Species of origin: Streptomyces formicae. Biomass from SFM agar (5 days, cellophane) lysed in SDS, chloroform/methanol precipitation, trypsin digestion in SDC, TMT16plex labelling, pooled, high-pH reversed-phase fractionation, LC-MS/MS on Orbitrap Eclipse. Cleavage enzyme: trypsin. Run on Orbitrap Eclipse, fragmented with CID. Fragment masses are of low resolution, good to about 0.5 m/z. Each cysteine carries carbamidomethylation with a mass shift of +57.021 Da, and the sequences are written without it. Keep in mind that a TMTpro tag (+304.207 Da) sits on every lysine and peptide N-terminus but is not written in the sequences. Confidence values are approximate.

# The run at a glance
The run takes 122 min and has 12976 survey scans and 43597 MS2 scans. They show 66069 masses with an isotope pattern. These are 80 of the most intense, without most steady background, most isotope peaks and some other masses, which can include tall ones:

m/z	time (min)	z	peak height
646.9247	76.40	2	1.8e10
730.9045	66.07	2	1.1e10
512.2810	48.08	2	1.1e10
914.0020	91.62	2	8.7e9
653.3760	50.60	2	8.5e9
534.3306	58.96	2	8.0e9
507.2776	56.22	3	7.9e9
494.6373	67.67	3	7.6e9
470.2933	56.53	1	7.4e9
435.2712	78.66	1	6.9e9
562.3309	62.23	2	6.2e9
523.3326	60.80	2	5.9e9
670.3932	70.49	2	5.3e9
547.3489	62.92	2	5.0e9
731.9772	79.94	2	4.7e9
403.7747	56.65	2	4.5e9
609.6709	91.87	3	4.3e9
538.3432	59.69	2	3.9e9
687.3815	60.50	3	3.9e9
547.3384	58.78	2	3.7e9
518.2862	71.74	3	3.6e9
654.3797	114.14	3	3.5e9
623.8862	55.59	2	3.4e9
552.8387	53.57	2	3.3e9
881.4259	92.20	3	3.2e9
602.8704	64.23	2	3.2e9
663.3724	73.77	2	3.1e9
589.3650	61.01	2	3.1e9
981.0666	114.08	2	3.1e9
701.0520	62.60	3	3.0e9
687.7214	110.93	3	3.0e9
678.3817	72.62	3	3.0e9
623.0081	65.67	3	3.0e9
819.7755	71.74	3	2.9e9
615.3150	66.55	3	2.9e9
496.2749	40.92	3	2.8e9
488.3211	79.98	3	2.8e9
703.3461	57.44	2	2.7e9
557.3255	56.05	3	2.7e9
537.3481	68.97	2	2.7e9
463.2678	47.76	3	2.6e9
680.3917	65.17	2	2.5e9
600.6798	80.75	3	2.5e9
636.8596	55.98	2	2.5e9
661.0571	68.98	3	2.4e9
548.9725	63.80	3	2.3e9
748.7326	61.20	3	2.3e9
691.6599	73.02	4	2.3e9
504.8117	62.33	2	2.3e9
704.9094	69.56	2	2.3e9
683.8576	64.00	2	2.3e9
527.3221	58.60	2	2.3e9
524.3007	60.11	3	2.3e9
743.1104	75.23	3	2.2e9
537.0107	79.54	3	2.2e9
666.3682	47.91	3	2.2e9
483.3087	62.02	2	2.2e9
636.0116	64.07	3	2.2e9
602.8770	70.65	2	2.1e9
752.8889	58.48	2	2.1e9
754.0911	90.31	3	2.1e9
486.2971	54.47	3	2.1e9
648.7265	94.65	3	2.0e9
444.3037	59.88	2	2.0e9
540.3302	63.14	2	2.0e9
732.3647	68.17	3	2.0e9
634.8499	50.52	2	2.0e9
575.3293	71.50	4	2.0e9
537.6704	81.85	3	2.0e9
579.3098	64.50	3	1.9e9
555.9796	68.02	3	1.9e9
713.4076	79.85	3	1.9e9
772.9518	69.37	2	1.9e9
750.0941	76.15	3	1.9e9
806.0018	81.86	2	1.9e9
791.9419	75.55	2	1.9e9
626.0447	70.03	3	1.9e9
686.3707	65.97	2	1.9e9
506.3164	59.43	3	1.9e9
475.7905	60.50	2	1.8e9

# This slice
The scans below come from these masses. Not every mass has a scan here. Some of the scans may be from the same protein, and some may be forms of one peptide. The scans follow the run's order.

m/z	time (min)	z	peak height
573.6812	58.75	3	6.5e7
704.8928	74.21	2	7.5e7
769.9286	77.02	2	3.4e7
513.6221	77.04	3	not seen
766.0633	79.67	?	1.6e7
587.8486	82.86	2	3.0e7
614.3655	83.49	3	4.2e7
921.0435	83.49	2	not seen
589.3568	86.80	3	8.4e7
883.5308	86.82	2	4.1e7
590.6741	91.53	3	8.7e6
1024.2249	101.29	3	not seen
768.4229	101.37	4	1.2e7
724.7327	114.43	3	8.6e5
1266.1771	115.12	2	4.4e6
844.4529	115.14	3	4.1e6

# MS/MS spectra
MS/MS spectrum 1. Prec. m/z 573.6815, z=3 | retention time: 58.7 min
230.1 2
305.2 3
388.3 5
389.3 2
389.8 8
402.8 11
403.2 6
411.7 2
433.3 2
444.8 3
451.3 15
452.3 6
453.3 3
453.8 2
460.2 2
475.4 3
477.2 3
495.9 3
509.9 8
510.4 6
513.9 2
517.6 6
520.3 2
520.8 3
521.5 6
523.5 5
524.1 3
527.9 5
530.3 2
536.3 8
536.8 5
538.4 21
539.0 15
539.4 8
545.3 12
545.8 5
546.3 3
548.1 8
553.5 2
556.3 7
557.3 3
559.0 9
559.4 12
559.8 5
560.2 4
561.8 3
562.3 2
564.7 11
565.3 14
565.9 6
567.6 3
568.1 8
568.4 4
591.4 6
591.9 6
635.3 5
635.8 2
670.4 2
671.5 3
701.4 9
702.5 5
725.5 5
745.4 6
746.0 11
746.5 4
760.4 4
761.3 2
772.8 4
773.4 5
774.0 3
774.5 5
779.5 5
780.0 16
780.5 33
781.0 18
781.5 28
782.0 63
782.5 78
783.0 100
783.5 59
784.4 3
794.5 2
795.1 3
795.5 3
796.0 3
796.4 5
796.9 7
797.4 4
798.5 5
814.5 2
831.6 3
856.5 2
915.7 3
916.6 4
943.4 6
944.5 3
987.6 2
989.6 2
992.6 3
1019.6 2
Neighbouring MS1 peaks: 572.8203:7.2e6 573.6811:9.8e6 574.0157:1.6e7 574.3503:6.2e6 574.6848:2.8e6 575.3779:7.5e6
Leading candidate: TRIETIYSK
Confidence: high
Source protein: assimilatory sulfite reductase (ferredoxin) (KY5_6347c, A0A291QIU5)
Ion assignments: b4^2 (402.8) | y1 (451.3) | y1 iso1 (452.3) | b6^2 (509.9) | y2 (538.4) | b2-NH3 (545.3) | b2 (562.3) | y3 (701.4) | y3 iso1 (702.5) | y4 (814.5) | y5 (915.7)

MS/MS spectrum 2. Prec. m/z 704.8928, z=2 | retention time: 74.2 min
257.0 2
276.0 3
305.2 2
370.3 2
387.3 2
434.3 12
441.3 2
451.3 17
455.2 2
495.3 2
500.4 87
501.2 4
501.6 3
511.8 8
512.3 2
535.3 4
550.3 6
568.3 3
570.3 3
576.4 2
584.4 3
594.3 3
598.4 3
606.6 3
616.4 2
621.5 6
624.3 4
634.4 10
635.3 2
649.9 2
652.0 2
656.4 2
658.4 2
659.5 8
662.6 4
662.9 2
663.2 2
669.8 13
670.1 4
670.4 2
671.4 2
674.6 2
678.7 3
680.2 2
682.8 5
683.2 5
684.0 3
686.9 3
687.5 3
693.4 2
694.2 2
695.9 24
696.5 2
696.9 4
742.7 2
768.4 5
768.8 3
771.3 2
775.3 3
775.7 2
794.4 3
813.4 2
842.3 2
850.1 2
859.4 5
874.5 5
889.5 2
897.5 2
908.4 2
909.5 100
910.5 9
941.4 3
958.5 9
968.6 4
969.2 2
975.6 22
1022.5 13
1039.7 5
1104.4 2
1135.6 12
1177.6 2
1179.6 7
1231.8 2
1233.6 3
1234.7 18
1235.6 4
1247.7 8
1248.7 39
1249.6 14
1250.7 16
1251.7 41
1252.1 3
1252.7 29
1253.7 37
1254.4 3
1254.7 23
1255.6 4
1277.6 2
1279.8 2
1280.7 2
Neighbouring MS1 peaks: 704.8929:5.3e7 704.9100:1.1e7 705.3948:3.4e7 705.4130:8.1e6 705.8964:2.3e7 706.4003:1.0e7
Leading candidate: ETVCDLLVR
Confidence: very high
Source protein: Transcriptional regulator, TetR family (KY5_1173c, A0A291Q383)
Ion assignments: y3 (387.3) | b1 (434.3) | y4 (500.4) | y4 iso1 (501.2) | b2 (535.3) | y5-NH3 (598.4) | b3-H2O (616.4) | b3 (634.4) | b3 iso1 (635.3) | parent-H2O^2 (695.9) | b4 (794.4) | y7 (874.5) | b5 (909.5) | b5 iso1 (910.5) | y8-NH3 (958.5) | y8 (975.6) | b6 (1022.5) | b7 (1135.6) | b8 (1234.7) | b8 iso1 (1235.6)

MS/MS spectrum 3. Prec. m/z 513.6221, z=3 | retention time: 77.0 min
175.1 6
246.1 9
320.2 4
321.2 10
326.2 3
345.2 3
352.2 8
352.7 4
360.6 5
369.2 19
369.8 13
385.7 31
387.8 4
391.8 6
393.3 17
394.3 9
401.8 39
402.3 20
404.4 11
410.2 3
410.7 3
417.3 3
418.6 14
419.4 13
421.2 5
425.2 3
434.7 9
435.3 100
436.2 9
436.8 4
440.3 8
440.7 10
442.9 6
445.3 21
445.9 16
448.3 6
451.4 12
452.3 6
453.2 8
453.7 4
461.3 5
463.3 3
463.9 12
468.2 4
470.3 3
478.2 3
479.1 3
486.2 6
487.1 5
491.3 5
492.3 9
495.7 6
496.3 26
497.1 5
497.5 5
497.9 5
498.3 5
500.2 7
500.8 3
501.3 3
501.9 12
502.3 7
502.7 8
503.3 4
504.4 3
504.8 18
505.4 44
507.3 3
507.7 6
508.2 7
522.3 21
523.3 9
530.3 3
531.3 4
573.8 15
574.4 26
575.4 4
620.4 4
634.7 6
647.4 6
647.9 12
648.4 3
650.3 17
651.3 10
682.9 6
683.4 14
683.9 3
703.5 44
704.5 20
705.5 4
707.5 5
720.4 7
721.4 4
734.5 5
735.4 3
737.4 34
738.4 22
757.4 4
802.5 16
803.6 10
Leading candidate: VIGEVSQEFAR
Confidence: very high
Source protein: assimilatory sulfite reductase (ferredoxin) (KY5_6347c, A0A291QIU5)
Ion assignments: y1 (175.1) | y2 (246.1) | y6^2 (369.2) | y3 (393.3) | b5^2 (401.8) | b1 (404.4) | b6^2 (445.3) | y4 (522.3) | y4 iso1 (523.3) | b8^2 (573.8) | b3 (574.4) | b3 iso1 (575.4) | y5 (650.3) | b4 (703.5) | b4 iso1 (704.5) | y6 (737.4) | b5 (802.5) | b5 iso1 (803.6)

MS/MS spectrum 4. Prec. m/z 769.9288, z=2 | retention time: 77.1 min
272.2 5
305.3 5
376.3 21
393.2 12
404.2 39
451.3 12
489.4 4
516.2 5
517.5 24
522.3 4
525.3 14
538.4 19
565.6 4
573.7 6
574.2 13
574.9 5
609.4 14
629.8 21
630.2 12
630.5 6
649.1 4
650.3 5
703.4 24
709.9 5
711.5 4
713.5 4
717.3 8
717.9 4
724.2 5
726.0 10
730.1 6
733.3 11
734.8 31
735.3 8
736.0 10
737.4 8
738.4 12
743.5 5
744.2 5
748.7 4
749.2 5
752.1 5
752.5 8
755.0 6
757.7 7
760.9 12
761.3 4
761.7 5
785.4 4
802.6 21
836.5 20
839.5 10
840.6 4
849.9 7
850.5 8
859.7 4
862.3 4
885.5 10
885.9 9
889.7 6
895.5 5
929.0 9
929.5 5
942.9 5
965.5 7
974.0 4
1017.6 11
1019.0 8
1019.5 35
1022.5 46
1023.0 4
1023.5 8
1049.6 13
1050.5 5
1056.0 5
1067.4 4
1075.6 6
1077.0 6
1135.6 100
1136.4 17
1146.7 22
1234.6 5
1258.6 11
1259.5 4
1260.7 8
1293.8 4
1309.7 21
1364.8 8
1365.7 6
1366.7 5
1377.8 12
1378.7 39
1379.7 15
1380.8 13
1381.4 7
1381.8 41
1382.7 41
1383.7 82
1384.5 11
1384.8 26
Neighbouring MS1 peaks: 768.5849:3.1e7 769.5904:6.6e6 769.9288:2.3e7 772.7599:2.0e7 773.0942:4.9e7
Same neutral mass as scan 3, at another charge and at about the same time. Shared peaks include that scan's b1, b4, b5, y3, y4, y5 and y6.
Leading candidate: VIGEVSQEFAR
Confidence: very high
Source protein: assimilatory sulfite reductase (ferredoxin) (KY5_6347c, A0A291QIU5)
Ion assignments: a1 (376.3) | y3 (393.2) | b1 (404.2) | a2 (489.4) | b2 (517.5) | y4 (522.3) | y5 (650.3) | b4 (703.4) | y6 (737.4) | parent-H2O^2 (760.9) | b5 (802.6) | y7 (836.5) | y8 (965.5) | b7 (1017.6) | y9 (1022.5) | y10 (1135.6) | y10 iso1 (1136.4) | b8 (1146.7) | b9 (1293.8) | b10 (1364.8) | b10 iso1 (1365.7)

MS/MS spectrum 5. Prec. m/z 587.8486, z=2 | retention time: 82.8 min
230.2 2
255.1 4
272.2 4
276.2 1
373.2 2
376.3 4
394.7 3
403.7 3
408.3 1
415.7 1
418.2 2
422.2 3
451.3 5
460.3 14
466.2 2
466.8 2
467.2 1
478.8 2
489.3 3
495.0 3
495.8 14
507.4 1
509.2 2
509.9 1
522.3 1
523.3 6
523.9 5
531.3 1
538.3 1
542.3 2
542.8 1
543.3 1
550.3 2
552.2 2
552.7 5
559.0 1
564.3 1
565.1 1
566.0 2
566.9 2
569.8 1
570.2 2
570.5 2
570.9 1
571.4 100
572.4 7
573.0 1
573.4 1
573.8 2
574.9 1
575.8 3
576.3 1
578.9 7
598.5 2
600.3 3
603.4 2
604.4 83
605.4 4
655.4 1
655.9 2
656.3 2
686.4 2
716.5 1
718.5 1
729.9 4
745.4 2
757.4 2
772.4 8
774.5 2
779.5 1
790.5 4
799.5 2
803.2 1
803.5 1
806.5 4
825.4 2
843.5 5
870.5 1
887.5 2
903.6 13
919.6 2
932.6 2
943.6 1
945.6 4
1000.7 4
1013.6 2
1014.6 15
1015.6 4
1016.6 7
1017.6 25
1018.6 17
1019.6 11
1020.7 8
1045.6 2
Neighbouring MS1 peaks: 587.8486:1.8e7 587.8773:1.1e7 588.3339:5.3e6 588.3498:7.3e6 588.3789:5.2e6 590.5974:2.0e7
Leading candidate: ALDWIPR
Confidence: very high
Source protein: RNA polymerase sigma factor (KY5_5789, A0A291QH11)
Ion assignments: y2-NH3 (255.1) | y2 (272.2) | b1 (376.3) | b2 (489.3) | y4 (571.4) | y4 iso1 (572.4) | parent-H2O^2 (578.9) | b3 (604.4) | b3 iso1 (605.4) | y5 (686.4) | b4-H2O (772.4) | b4 (790.5) | y6 (799.5) | b5 (903.6) | b6 (1000.7)

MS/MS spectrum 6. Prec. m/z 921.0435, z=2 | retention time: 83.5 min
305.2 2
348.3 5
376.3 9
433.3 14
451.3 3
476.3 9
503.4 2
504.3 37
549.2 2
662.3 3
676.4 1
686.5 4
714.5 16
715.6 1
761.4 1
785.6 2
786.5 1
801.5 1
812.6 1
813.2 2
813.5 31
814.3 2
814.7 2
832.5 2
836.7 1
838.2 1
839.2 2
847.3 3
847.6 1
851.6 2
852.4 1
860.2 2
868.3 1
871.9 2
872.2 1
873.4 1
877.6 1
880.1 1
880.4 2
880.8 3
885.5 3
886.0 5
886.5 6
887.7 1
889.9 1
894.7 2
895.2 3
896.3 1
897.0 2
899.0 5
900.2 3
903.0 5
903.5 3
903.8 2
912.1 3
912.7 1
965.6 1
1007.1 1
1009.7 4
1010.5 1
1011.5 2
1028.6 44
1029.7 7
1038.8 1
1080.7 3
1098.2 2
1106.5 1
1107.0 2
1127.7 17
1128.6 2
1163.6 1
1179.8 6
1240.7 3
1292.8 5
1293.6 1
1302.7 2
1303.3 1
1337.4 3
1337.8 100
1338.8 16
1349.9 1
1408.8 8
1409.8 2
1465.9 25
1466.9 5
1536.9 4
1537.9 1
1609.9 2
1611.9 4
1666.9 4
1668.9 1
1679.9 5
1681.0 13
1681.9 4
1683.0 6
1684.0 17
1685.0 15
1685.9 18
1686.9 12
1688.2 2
Leading candidate: AGAPIVPVAVLGSTER
Confidence: very high
Source protein: 1-acyl-sn-glycerol-3-phosphate acyltransferase (KY5_1656c, A0A291Q5F7)
Ion assignments: a1 (348.3) | b1 (376.3) | b2 (433.3) | a3 (476.3) | b3 (504.3) | y5 (549.2) | y6 (662.3) | a5 (686.5) | b5 (714.5) | b5 iso1 (715.6) | a6 (785.6) | b6 (813.5) | y8 (832.5) | parent-H2O^2 (912.1) | b8 (1009.7) | y10 (1028.6) | y10 iso1 (1029.7) | b9 (1080.7) | y11 (1127.7) | y11 iso1 (1128.6) | b10 (1179.8) | y12 (1240.7) | b11 (1292.8) | y13 (1337.8) | y13 iso1 (1338.8) | y14 (1408.8) | y14 iso1 (1409.8) | y15 (1465.9) | y15 iso1 (1466.9) | b15 (1666.9)

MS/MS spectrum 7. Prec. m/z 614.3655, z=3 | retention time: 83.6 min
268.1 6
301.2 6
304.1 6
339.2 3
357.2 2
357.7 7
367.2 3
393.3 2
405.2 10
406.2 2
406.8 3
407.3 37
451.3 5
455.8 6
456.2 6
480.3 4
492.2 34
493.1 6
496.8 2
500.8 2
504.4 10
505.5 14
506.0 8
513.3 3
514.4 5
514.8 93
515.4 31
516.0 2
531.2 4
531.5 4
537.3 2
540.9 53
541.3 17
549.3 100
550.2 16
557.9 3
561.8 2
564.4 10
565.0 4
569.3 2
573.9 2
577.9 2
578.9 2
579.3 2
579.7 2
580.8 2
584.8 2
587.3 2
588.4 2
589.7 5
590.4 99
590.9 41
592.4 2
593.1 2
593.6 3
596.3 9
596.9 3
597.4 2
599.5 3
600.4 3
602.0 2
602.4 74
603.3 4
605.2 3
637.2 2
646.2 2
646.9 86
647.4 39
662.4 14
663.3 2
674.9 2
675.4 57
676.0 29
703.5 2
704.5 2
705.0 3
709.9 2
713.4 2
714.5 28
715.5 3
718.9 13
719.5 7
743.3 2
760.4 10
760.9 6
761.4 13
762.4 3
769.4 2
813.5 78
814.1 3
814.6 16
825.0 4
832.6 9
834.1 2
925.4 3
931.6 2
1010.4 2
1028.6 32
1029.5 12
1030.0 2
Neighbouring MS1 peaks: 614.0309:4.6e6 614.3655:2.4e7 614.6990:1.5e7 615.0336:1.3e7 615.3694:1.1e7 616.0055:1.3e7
Same neutral mass as scan 6, at another charge and at about the same time. Shared peaks include scan 6's b3, b5, b6, y5, y6, y8 and y10.
Leading candidate: AGAPIVPVAVLGSTER
Confidence: very high
Source protein: 1-acyl-sn-glycerol-3-phosphate acyltransferase (KY5_1656c, A0A291Q5F7)
Ion assignments: y2 (304.1) | y3 (405.2) | y3 iso1 (406.2) | y4 (492.2) | y4 iso1 (493.1) | b3 (504.4) | b8^2 (505.5) | y10^2 (514.8) | b9^2 (540.9) | y5 (549.3) | y5 iso1 (550.2) | y11^2 (564.4) | b10^2 (590.4) | b11^2 (646.9) | y6 (662.4) | y6 iso1 (663.3) | b12^2 (675.4) | y14^2 (705.0) | b5 (714.5) | b5 iso1 (715.5) | b13^2 (718.9) | b14-H2O^2 (760.4) | y7 (761.4) | y7 iso1 (762.4) | b6 (813.5) | y8 (832.6) | y9 (931.6) | y10 (1028.6) | y10 iso1 (1029.5)

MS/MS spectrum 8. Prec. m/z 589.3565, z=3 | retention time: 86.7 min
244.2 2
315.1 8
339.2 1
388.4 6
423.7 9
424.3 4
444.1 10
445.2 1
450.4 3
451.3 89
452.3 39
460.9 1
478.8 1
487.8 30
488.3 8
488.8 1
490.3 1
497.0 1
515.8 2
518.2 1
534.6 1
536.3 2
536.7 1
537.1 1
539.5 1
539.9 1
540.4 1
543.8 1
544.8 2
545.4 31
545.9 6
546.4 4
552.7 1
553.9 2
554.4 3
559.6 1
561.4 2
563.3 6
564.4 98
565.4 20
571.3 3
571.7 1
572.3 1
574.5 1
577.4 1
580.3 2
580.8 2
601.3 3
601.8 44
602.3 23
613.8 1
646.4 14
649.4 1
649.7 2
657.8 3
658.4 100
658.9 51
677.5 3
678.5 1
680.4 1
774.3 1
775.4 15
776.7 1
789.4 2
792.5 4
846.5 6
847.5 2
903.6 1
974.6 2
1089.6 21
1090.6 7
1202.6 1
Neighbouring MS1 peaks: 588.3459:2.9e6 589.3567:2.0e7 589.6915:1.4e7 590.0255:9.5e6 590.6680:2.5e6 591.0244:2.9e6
Leading candidate: DLIEAGADIIK
Confidence: very high
Source protein: GMP reductase (guaB1, A0A291Q3B7)
Ion assignments: y1 (451.3) | b8^2 (545.4) | y2 (564.4) | y2 iso1 (565.4) | b9^2 (601.8) | b3 (646.4) | b10^2 (658.4) | y3 (677.5) | y3 iso1 (678.5) | b4 (775.4) | y4 (792.5) | b5 (846.5) | b5 iso1 (847.5) | b8 (1089.6) | b8 iso1 (1090.6)

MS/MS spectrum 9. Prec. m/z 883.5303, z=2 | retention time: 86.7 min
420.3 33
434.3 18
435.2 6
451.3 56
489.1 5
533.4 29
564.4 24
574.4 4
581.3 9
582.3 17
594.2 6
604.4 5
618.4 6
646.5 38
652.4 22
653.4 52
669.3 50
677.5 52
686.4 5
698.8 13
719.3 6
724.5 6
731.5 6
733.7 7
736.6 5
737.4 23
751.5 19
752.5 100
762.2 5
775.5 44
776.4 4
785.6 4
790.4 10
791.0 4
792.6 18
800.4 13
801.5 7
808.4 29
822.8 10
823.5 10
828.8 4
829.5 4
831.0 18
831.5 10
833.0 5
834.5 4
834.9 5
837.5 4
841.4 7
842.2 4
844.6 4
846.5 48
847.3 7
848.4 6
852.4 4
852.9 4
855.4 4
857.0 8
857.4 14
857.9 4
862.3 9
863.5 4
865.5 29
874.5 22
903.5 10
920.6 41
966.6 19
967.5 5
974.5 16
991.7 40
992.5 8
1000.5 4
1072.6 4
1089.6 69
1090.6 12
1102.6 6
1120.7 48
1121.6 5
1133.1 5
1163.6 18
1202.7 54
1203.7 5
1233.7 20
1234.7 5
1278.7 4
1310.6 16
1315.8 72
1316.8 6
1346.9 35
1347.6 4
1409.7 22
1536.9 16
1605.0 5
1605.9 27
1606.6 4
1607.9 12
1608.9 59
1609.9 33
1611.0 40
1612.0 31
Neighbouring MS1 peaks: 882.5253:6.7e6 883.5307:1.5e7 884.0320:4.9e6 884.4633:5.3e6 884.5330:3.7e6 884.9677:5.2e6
The same neutral mass as scan 8, in a different charge state and at about the same time. The peaks in common include scan 8's b3, b4, b5, b8, y1, y2, y3 and y4.
Leading candidate: DLIEAGADIIK
Confidence: very high
Source protein: GMP reductase (guaB1, A0A291Q3B7)
Ion assignments: b1 (420.3) | y1-NH3 (434.3) | y1-NH3 iso1 (435.2) | y1 (451.3) | b2 (533.4) | y2 (564.4) | a3 (618.4) | b3 (646.5) | y3 (677.5) | b4 (775.5) | b4 iso1 (776.4) | y4 (792.6) | b5 (846.5) | b5 iso1 (847.3) | parent-H2O^2 (874.5) | b6 (903.5) | y6 (920.6) | b7 (974.5) | y7 (991.7) | y7 iso1 (992.5) | b8 (1089.6) | b8 iso1 (1090.6) | y8 (1120.7) | y8 iso1 (1121.6) | b9 (1202.7) | b9 iso1 (1203.7) | y9 (1233.7) | y9 iso1 (1234.7) | b10 (1315.8) | b10 iso1 (1316.8) | y10 (1346.9)

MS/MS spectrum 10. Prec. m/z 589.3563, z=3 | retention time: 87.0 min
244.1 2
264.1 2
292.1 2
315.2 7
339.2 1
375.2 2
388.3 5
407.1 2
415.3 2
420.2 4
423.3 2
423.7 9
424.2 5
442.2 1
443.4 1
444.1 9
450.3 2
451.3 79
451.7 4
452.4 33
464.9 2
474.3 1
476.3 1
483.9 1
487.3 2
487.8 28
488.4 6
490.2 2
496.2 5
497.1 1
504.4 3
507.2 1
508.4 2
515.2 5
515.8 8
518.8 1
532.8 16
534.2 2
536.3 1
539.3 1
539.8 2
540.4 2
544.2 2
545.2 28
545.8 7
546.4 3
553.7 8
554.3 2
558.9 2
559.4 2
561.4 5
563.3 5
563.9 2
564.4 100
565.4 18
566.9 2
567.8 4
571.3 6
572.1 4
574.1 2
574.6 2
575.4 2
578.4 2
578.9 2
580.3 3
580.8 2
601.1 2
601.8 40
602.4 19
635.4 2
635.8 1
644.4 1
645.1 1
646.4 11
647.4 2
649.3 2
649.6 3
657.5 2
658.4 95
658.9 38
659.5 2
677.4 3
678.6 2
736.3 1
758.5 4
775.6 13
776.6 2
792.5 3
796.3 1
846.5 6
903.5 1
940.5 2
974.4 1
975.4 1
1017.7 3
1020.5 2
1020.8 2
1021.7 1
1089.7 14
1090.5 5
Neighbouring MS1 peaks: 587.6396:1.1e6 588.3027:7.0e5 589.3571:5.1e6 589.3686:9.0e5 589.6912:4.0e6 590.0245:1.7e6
The same precursor as scan 8 and at about the same time. Recurring here: scan 8's b8, b8^2, b9^2, b10^2, y1, y2, y3 and y4.
Leading candidate: DLIEAGADIIK
Confidence: very high
Source protein: GMP reductase (guaB1, A0A291Q3B7)
Ion assignments: b1 (420.2) | y1 (451.3) | b7^2 (487.8) | b2-H2O (515.2) | b8^2 (545.2) | y2 (564.4) | y2 iso1 (565.4) | b9^2 (601.8) | b3 (646.4) | b3 iso1 (647.4) | b10^2 (658.4) | y3 (677.4) | b4 or y4-NH3 (775.6) | y4 (792.5) | b5 (846.5) | b8 (1089.7) | b8 iso1 (1090.5)

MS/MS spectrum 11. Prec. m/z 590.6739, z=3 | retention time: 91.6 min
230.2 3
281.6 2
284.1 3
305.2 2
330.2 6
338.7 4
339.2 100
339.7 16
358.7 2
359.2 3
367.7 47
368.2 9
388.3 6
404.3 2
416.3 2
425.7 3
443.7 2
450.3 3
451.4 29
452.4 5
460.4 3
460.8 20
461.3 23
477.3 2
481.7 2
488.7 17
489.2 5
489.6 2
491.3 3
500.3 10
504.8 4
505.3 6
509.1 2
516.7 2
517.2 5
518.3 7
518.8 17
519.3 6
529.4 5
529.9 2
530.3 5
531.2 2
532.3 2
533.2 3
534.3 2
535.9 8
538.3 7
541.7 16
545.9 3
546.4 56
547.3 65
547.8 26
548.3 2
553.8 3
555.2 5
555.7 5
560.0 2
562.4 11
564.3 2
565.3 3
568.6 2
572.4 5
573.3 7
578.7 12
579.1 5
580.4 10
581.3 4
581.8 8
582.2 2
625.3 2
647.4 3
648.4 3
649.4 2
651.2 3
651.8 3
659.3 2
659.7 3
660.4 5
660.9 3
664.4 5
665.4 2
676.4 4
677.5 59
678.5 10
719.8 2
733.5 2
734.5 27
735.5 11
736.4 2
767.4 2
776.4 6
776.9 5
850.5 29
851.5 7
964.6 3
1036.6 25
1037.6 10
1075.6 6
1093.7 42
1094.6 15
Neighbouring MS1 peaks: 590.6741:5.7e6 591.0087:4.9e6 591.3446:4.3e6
Leading candidate: FLVADWGPEK
Confidence: very high
Source protein: assimilatory sulfite reductase (ferredoxin) (KY5_6347c, A0A291QIU5)
Ion assignments: y3^2 (339.2) | y4^2 (367.7) | y1 (451.4) | y5^2 (460.8) | y6^2 (518.3) | b7^2 (547.3) | y7^2 (553.8) | y2-H2O (562.4) | y2 (580.4) | y2 iso1 (581.3) | b3 (664.4) | b3 iso1 (665.4) | y3 (677.5) | y3 iso1 (678.5) | y4 (734.5) | b5 (850.5) | b5 iso1 (851.5) | b6 (1036.6) | b6 iso1 (1037.6) | b7 (1093.7) | b7 iso1 (1094.6)

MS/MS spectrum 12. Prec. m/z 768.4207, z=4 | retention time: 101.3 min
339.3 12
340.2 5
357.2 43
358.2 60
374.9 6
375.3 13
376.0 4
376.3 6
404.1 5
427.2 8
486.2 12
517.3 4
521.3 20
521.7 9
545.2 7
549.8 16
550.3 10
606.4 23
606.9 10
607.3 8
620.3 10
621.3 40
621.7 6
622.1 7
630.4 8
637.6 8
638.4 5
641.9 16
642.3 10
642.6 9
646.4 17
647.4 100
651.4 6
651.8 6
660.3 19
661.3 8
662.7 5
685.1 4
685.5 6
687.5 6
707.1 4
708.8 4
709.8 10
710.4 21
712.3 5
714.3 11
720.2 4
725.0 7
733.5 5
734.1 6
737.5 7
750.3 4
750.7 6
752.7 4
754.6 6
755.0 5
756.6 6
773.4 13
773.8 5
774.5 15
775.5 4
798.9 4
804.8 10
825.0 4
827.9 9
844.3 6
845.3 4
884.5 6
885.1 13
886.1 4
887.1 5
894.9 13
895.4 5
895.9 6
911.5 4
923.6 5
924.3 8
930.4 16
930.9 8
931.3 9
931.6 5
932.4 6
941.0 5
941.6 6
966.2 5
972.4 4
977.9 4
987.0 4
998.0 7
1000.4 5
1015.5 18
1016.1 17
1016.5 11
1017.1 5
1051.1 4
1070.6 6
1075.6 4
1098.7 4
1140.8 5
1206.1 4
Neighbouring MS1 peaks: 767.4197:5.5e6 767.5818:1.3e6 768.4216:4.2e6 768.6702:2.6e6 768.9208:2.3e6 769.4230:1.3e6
Leading candidate: VILGSPVAGIAENEIIDGSSAIDEIQR
Confidence: very high
Source protein: assimilatory sulfite reductase (ferredoxin) (KY5_6347c, A0A291QIU5)
Ion assignments: b1 (404.1) | b2 (517.3) | y4 (545.2) | b3 (630.4) | y5-H2O (642.3) | y5 (660.3) | y5 iso1 (661.3) | b4 (687.5) | y6 or y14^2 (773.4) | b5 (774.5) | b5 iso1 (775.5) | b14^2 (827.9) | y7 (844.3) | y16^2 (894.9) | y17^2 (930.4) | y18^2 (987.0) | y19^2 (1015.5) | y20^2 (1051.1) | y10 (1075.6) | b9 (1098.7)

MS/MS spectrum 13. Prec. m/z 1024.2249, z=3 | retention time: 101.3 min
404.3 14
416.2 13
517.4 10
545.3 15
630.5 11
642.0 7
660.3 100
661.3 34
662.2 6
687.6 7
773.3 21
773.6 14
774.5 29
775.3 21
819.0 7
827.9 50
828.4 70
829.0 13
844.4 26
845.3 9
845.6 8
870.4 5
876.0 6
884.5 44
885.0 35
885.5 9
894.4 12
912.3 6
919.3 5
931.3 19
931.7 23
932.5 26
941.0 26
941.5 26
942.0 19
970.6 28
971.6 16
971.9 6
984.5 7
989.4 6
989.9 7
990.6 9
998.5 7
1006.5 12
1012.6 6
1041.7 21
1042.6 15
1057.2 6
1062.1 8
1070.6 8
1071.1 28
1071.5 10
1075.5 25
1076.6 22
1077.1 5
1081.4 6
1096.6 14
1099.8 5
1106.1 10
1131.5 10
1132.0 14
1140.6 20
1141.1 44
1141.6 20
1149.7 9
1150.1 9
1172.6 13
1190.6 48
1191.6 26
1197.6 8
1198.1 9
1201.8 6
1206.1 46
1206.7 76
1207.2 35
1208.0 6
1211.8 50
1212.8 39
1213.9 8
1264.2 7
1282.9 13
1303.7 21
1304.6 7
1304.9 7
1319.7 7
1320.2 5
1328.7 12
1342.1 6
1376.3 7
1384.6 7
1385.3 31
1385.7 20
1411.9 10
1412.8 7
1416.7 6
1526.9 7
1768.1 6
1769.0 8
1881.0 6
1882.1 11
Same neutral mass as scan 12, in a different charge state and at about the same time. The peaks in common include that scan's b2, b3, b4, b5, y4, y5, y7 and y10.
Leading candidate: VILGSPVAGIAENEIIDGSSAIDEIQR
Confidence: very high
Source protein: assimilatory sulfite reductase (ferredoxin) (KY5_6347c, A0A291QIU5)
Ion assignments: b1 (404.3) | y3 (416.2) | b2 (517.4) | y4 (545.3) | b3 (630.5) | y5 (660.3) | y5 iso1 (661.3) | b4 (687.6) | y14^2 (773.6) | b5 (774.5) | b14-H2O^2 (819.0) | b14^2 (828.4) | y7 (844.4) | y7 iso1 (845.3) | b15^2 (884.5) | y8 (931.3) | b16^2 (941.5) | b7 (970.6) | b7 iso1 (971.6) | y19-H2O^2 (1006.5) | b8 (1041.7) | b8 iso1 (1042.6) | y10 (1075.5) | y11-H2O (1172.6) | y11 (1190.6) | y11 iso1 (1191.6) | b22^2 (1206.1) | b10 (1211.8) | b10 iso1 (1212.8) | b11 (1282.9) | y12 (1303.7) | y12 iso1 (1304.6) | b24^2 (1328.7) | b12 (1411.9) | b12 iso1 (1412.8) | y13 (1416.7) | b15 (1768.1) | b15 iso1 (1769.0) | b16 (1881.0)

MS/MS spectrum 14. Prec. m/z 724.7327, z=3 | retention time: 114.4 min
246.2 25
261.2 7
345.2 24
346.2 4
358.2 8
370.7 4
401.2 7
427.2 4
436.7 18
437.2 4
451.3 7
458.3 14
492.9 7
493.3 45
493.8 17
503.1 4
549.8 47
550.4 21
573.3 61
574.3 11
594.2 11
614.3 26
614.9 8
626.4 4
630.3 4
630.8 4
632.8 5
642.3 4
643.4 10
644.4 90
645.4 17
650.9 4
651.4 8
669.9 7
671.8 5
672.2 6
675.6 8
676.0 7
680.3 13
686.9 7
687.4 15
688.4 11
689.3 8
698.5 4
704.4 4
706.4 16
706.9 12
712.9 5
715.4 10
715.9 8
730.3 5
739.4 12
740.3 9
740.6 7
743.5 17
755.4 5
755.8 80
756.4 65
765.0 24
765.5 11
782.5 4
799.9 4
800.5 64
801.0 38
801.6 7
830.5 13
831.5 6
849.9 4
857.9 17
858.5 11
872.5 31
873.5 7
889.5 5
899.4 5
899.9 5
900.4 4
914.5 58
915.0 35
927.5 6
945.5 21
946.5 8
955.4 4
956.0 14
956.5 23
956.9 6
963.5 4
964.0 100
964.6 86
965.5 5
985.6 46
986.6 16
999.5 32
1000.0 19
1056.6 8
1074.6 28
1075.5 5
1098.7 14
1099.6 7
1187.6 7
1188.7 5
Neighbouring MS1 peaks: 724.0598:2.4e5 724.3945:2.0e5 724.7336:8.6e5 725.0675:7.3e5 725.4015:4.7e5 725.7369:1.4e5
Leading candidate: GYYLAIIEDSVADLVAR
Confidence: very high
Source protein: Transcriptional regulator, TetR family (KY5_1173c, A0A291Q383)
Ion assignments: y2 (246.2) | y3 (345.2) | y4 (458.3) | b6^2 (493.3) | b7^2 (549.8) | y5 (573.3) | y5 iso1 (574.3) | y11^2 (594.2) | b8^2 (614.3) | y6-H2O (626.4) | y6 (644.4) | y6 iso1 (645.4) | y12^2 (650.9) | b10-H2O^2 (706.4) | b10^2 (715.4) | y7 (743.5) | b11-H2O^2 (755.8) | b11^2 (765.0) | b12^2 (800.5) | y8 (830.5) | y8 iso1 (831.5) | b13^2 (857.9) | b5 (872.5) | b5 iso1 (873.5) | b14^2 (914.5) | y9-H2O (927.5) | y9 (945.5) | y9 iso1 (946.5) | b15^2 (964.0) | b6 (985.6) | b6 iso1 (986.6) | b16^2 (999.5) | y10-H2O (1056.6) | y10 (1074.6) | y10 iso1 (1075.5) | b7 (1098.7) | b7 iso1 (1099.6) | y11 (1187.6) | y11 iso1 (1188.7)

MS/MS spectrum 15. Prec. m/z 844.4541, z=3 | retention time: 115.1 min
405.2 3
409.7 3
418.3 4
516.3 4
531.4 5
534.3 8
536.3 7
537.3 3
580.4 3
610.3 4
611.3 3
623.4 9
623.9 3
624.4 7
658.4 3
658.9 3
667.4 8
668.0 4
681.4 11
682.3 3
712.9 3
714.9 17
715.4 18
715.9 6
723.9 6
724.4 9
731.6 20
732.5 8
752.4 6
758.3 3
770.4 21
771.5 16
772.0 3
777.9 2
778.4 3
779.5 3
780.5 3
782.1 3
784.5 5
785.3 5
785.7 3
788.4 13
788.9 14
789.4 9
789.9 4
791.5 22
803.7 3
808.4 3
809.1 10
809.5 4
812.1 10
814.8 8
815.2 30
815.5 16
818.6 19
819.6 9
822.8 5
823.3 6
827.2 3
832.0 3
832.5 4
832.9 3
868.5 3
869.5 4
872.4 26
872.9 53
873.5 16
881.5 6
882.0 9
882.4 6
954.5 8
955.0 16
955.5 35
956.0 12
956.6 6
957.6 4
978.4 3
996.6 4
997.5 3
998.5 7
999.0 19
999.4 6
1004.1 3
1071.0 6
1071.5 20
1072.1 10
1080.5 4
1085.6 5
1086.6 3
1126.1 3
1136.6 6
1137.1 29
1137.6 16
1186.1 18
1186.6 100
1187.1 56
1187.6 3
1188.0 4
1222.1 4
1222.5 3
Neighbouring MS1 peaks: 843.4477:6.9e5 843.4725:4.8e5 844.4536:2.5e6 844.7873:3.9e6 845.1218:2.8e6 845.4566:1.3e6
Leading candidate: LLTVSPSDESLESVFSYLVAA
Confidence: high
Source protein: ABC transporter ATP-binding protein (J4032_36220, A0ABY3WX90)
Ion assignments: b1 (418.3) | b2 (531.4) | y5 (536.3) | y5 iso1 (537.3) | y6 (623.4) | b11-H2O^2 (714.9) | b4 (731.6) | b4 iso1 (732.5) | y7 (770.4) | b12^2 (788.9) | b5 (818.6) | b5 iso1 (819.6) | y8 (869.5) | b14-H2O^2 (872.9) | b14^2 (882.0) | b15^2 (955.0) | b16^2 (999.0) | y10 (1085.6) | y10 iso1 (1086.6) | b18^2 (1137.1) | b19^2 (1186.6)

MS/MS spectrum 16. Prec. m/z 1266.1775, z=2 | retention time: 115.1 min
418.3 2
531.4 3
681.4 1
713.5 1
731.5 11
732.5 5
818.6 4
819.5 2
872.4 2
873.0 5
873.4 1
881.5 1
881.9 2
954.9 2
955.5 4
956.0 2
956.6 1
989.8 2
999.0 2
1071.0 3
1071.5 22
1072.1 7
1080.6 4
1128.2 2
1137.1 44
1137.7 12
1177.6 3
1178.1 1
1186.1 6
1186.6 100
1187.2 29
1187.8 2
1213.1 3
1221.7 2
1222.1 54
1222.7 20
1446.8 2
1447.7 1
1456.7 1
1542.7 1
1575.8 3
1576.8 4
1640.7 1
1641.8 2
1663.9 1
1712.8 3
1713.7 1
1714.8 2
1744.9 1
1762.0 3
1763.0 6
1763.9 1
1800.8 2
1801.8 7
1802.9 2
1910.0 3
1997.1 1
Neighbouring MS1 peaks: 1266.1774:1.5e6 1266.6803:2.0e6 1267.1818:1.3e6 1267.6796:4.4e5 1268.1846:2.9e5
Same neutral mass as scan 15, at another charge and at about the same time. The peaks in common include that scan's b1, b2, b4 and b5.
Leading candidate: LLTVSPSDESLESVFSYLVAA
Confidence: high
Source protein: ABC transporter ATP-binding protein (J4032_36220, A0ABY3WX90)
Ion assignments: b1 (418.3) | b2 (531.4) | b4-H2O (713.5) | b4 (731.5) | b4 iso1 (732.5) | b5 (818.6) | b5 iso1 (819.5) | b11 (1446.8) | b11 iso1 (1447.7) | b12 (1575.8) | b14 (1762.0) | y17 (1800.8)

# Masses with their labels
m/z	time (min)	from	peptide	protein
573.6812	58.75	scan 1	TRIETIYSK	assimilatory sulfite reductase (ferredoxin) (A0A291QIU5)
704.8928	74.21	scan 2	ETVCDLLVR	Transcriptional regulator, TetR family (A0A291Q383)
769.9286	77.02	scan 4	VIGEVSQEFAR	assimilatory sulfite reductase (ferredoxin) (A0A291QIU5)
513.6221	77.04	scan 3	VIGEVSQEFAR	assimilatory sulfite reductase (ferredoxin) (A0A291QIU5)
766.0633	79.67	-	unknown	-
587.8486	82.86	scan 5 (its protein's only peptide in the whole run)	ALDWIPR	RNA polymerase sigma factor (A0A291QH11) (rests on one peptide)
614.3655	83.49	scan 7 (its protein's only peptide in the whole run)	AGAPIVPVAVLGSTER	1-acyl-sn-glycerol-3-phosphate acyltransferase (A0A291Q5F7) (rests on one peptide)
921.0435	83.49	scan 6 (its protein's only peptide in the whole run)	AGAPIVPVAVLGSTER	1-acyl-sn-glycerol-3-phosphate acyltransferase (A0A291Q5F7) (rests on one peptide)
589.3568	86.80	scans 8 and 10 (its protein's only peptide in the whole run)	DLIEAGADIIK	guaB1 (rests on one peptide)
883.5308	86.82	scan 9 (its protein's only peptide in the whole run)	DLIEAGADIIK	guaB1 (rests on one peptide)
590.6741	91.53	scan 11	FLVADWGPEK	assimilatory sulfite reductase (ferredoxin) (A0A291QIU5)
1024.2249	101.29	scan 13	VILGSPVAGIAENEIIDGSSAIDEIQR	assimilatory sulfite reductase (ferredoxin) (A0A291QIU5)
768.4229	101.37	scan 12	VILGSPVAGIAENEIIDGSSAIDEIQR	assimilatory sulfite reductase (ferredoxin) (A0A291QIU5)
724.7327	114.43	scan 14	GYYLAIIEDSVADLVAR	Transcriptional regulator, TetR family (A0A291Q383)
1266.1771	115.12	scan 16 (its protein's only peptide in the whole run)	LLTVSPSDESLESVFSYLVAA	ABC transporter ATP-binding protein (A0ABY3WX90) (rests on one peptide)
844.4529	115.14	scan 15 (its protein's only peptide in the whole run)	LLTVSPSDESLESVFSYLVAA	ABC transporter ATP-binding protein (A0ABY3WX90) (rests on one peptide)

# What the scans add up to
- Scans 1, 3, 4, 11, 12 and 13: 4 peptides of assimilatory sulfite reductase (ferredoxin) (KY5_6347c, A0A291QIU5). These scans cover residues 51-59, 123-133, 178-204 and 306-315 of its 565 residues.
- Scans 2 and 14: 2 peptides of Transcriptional regulator, TetR family (KY5_1173c, A0A291Q383). These scans cover residues 60-76 and 177-185 of its 207 residues.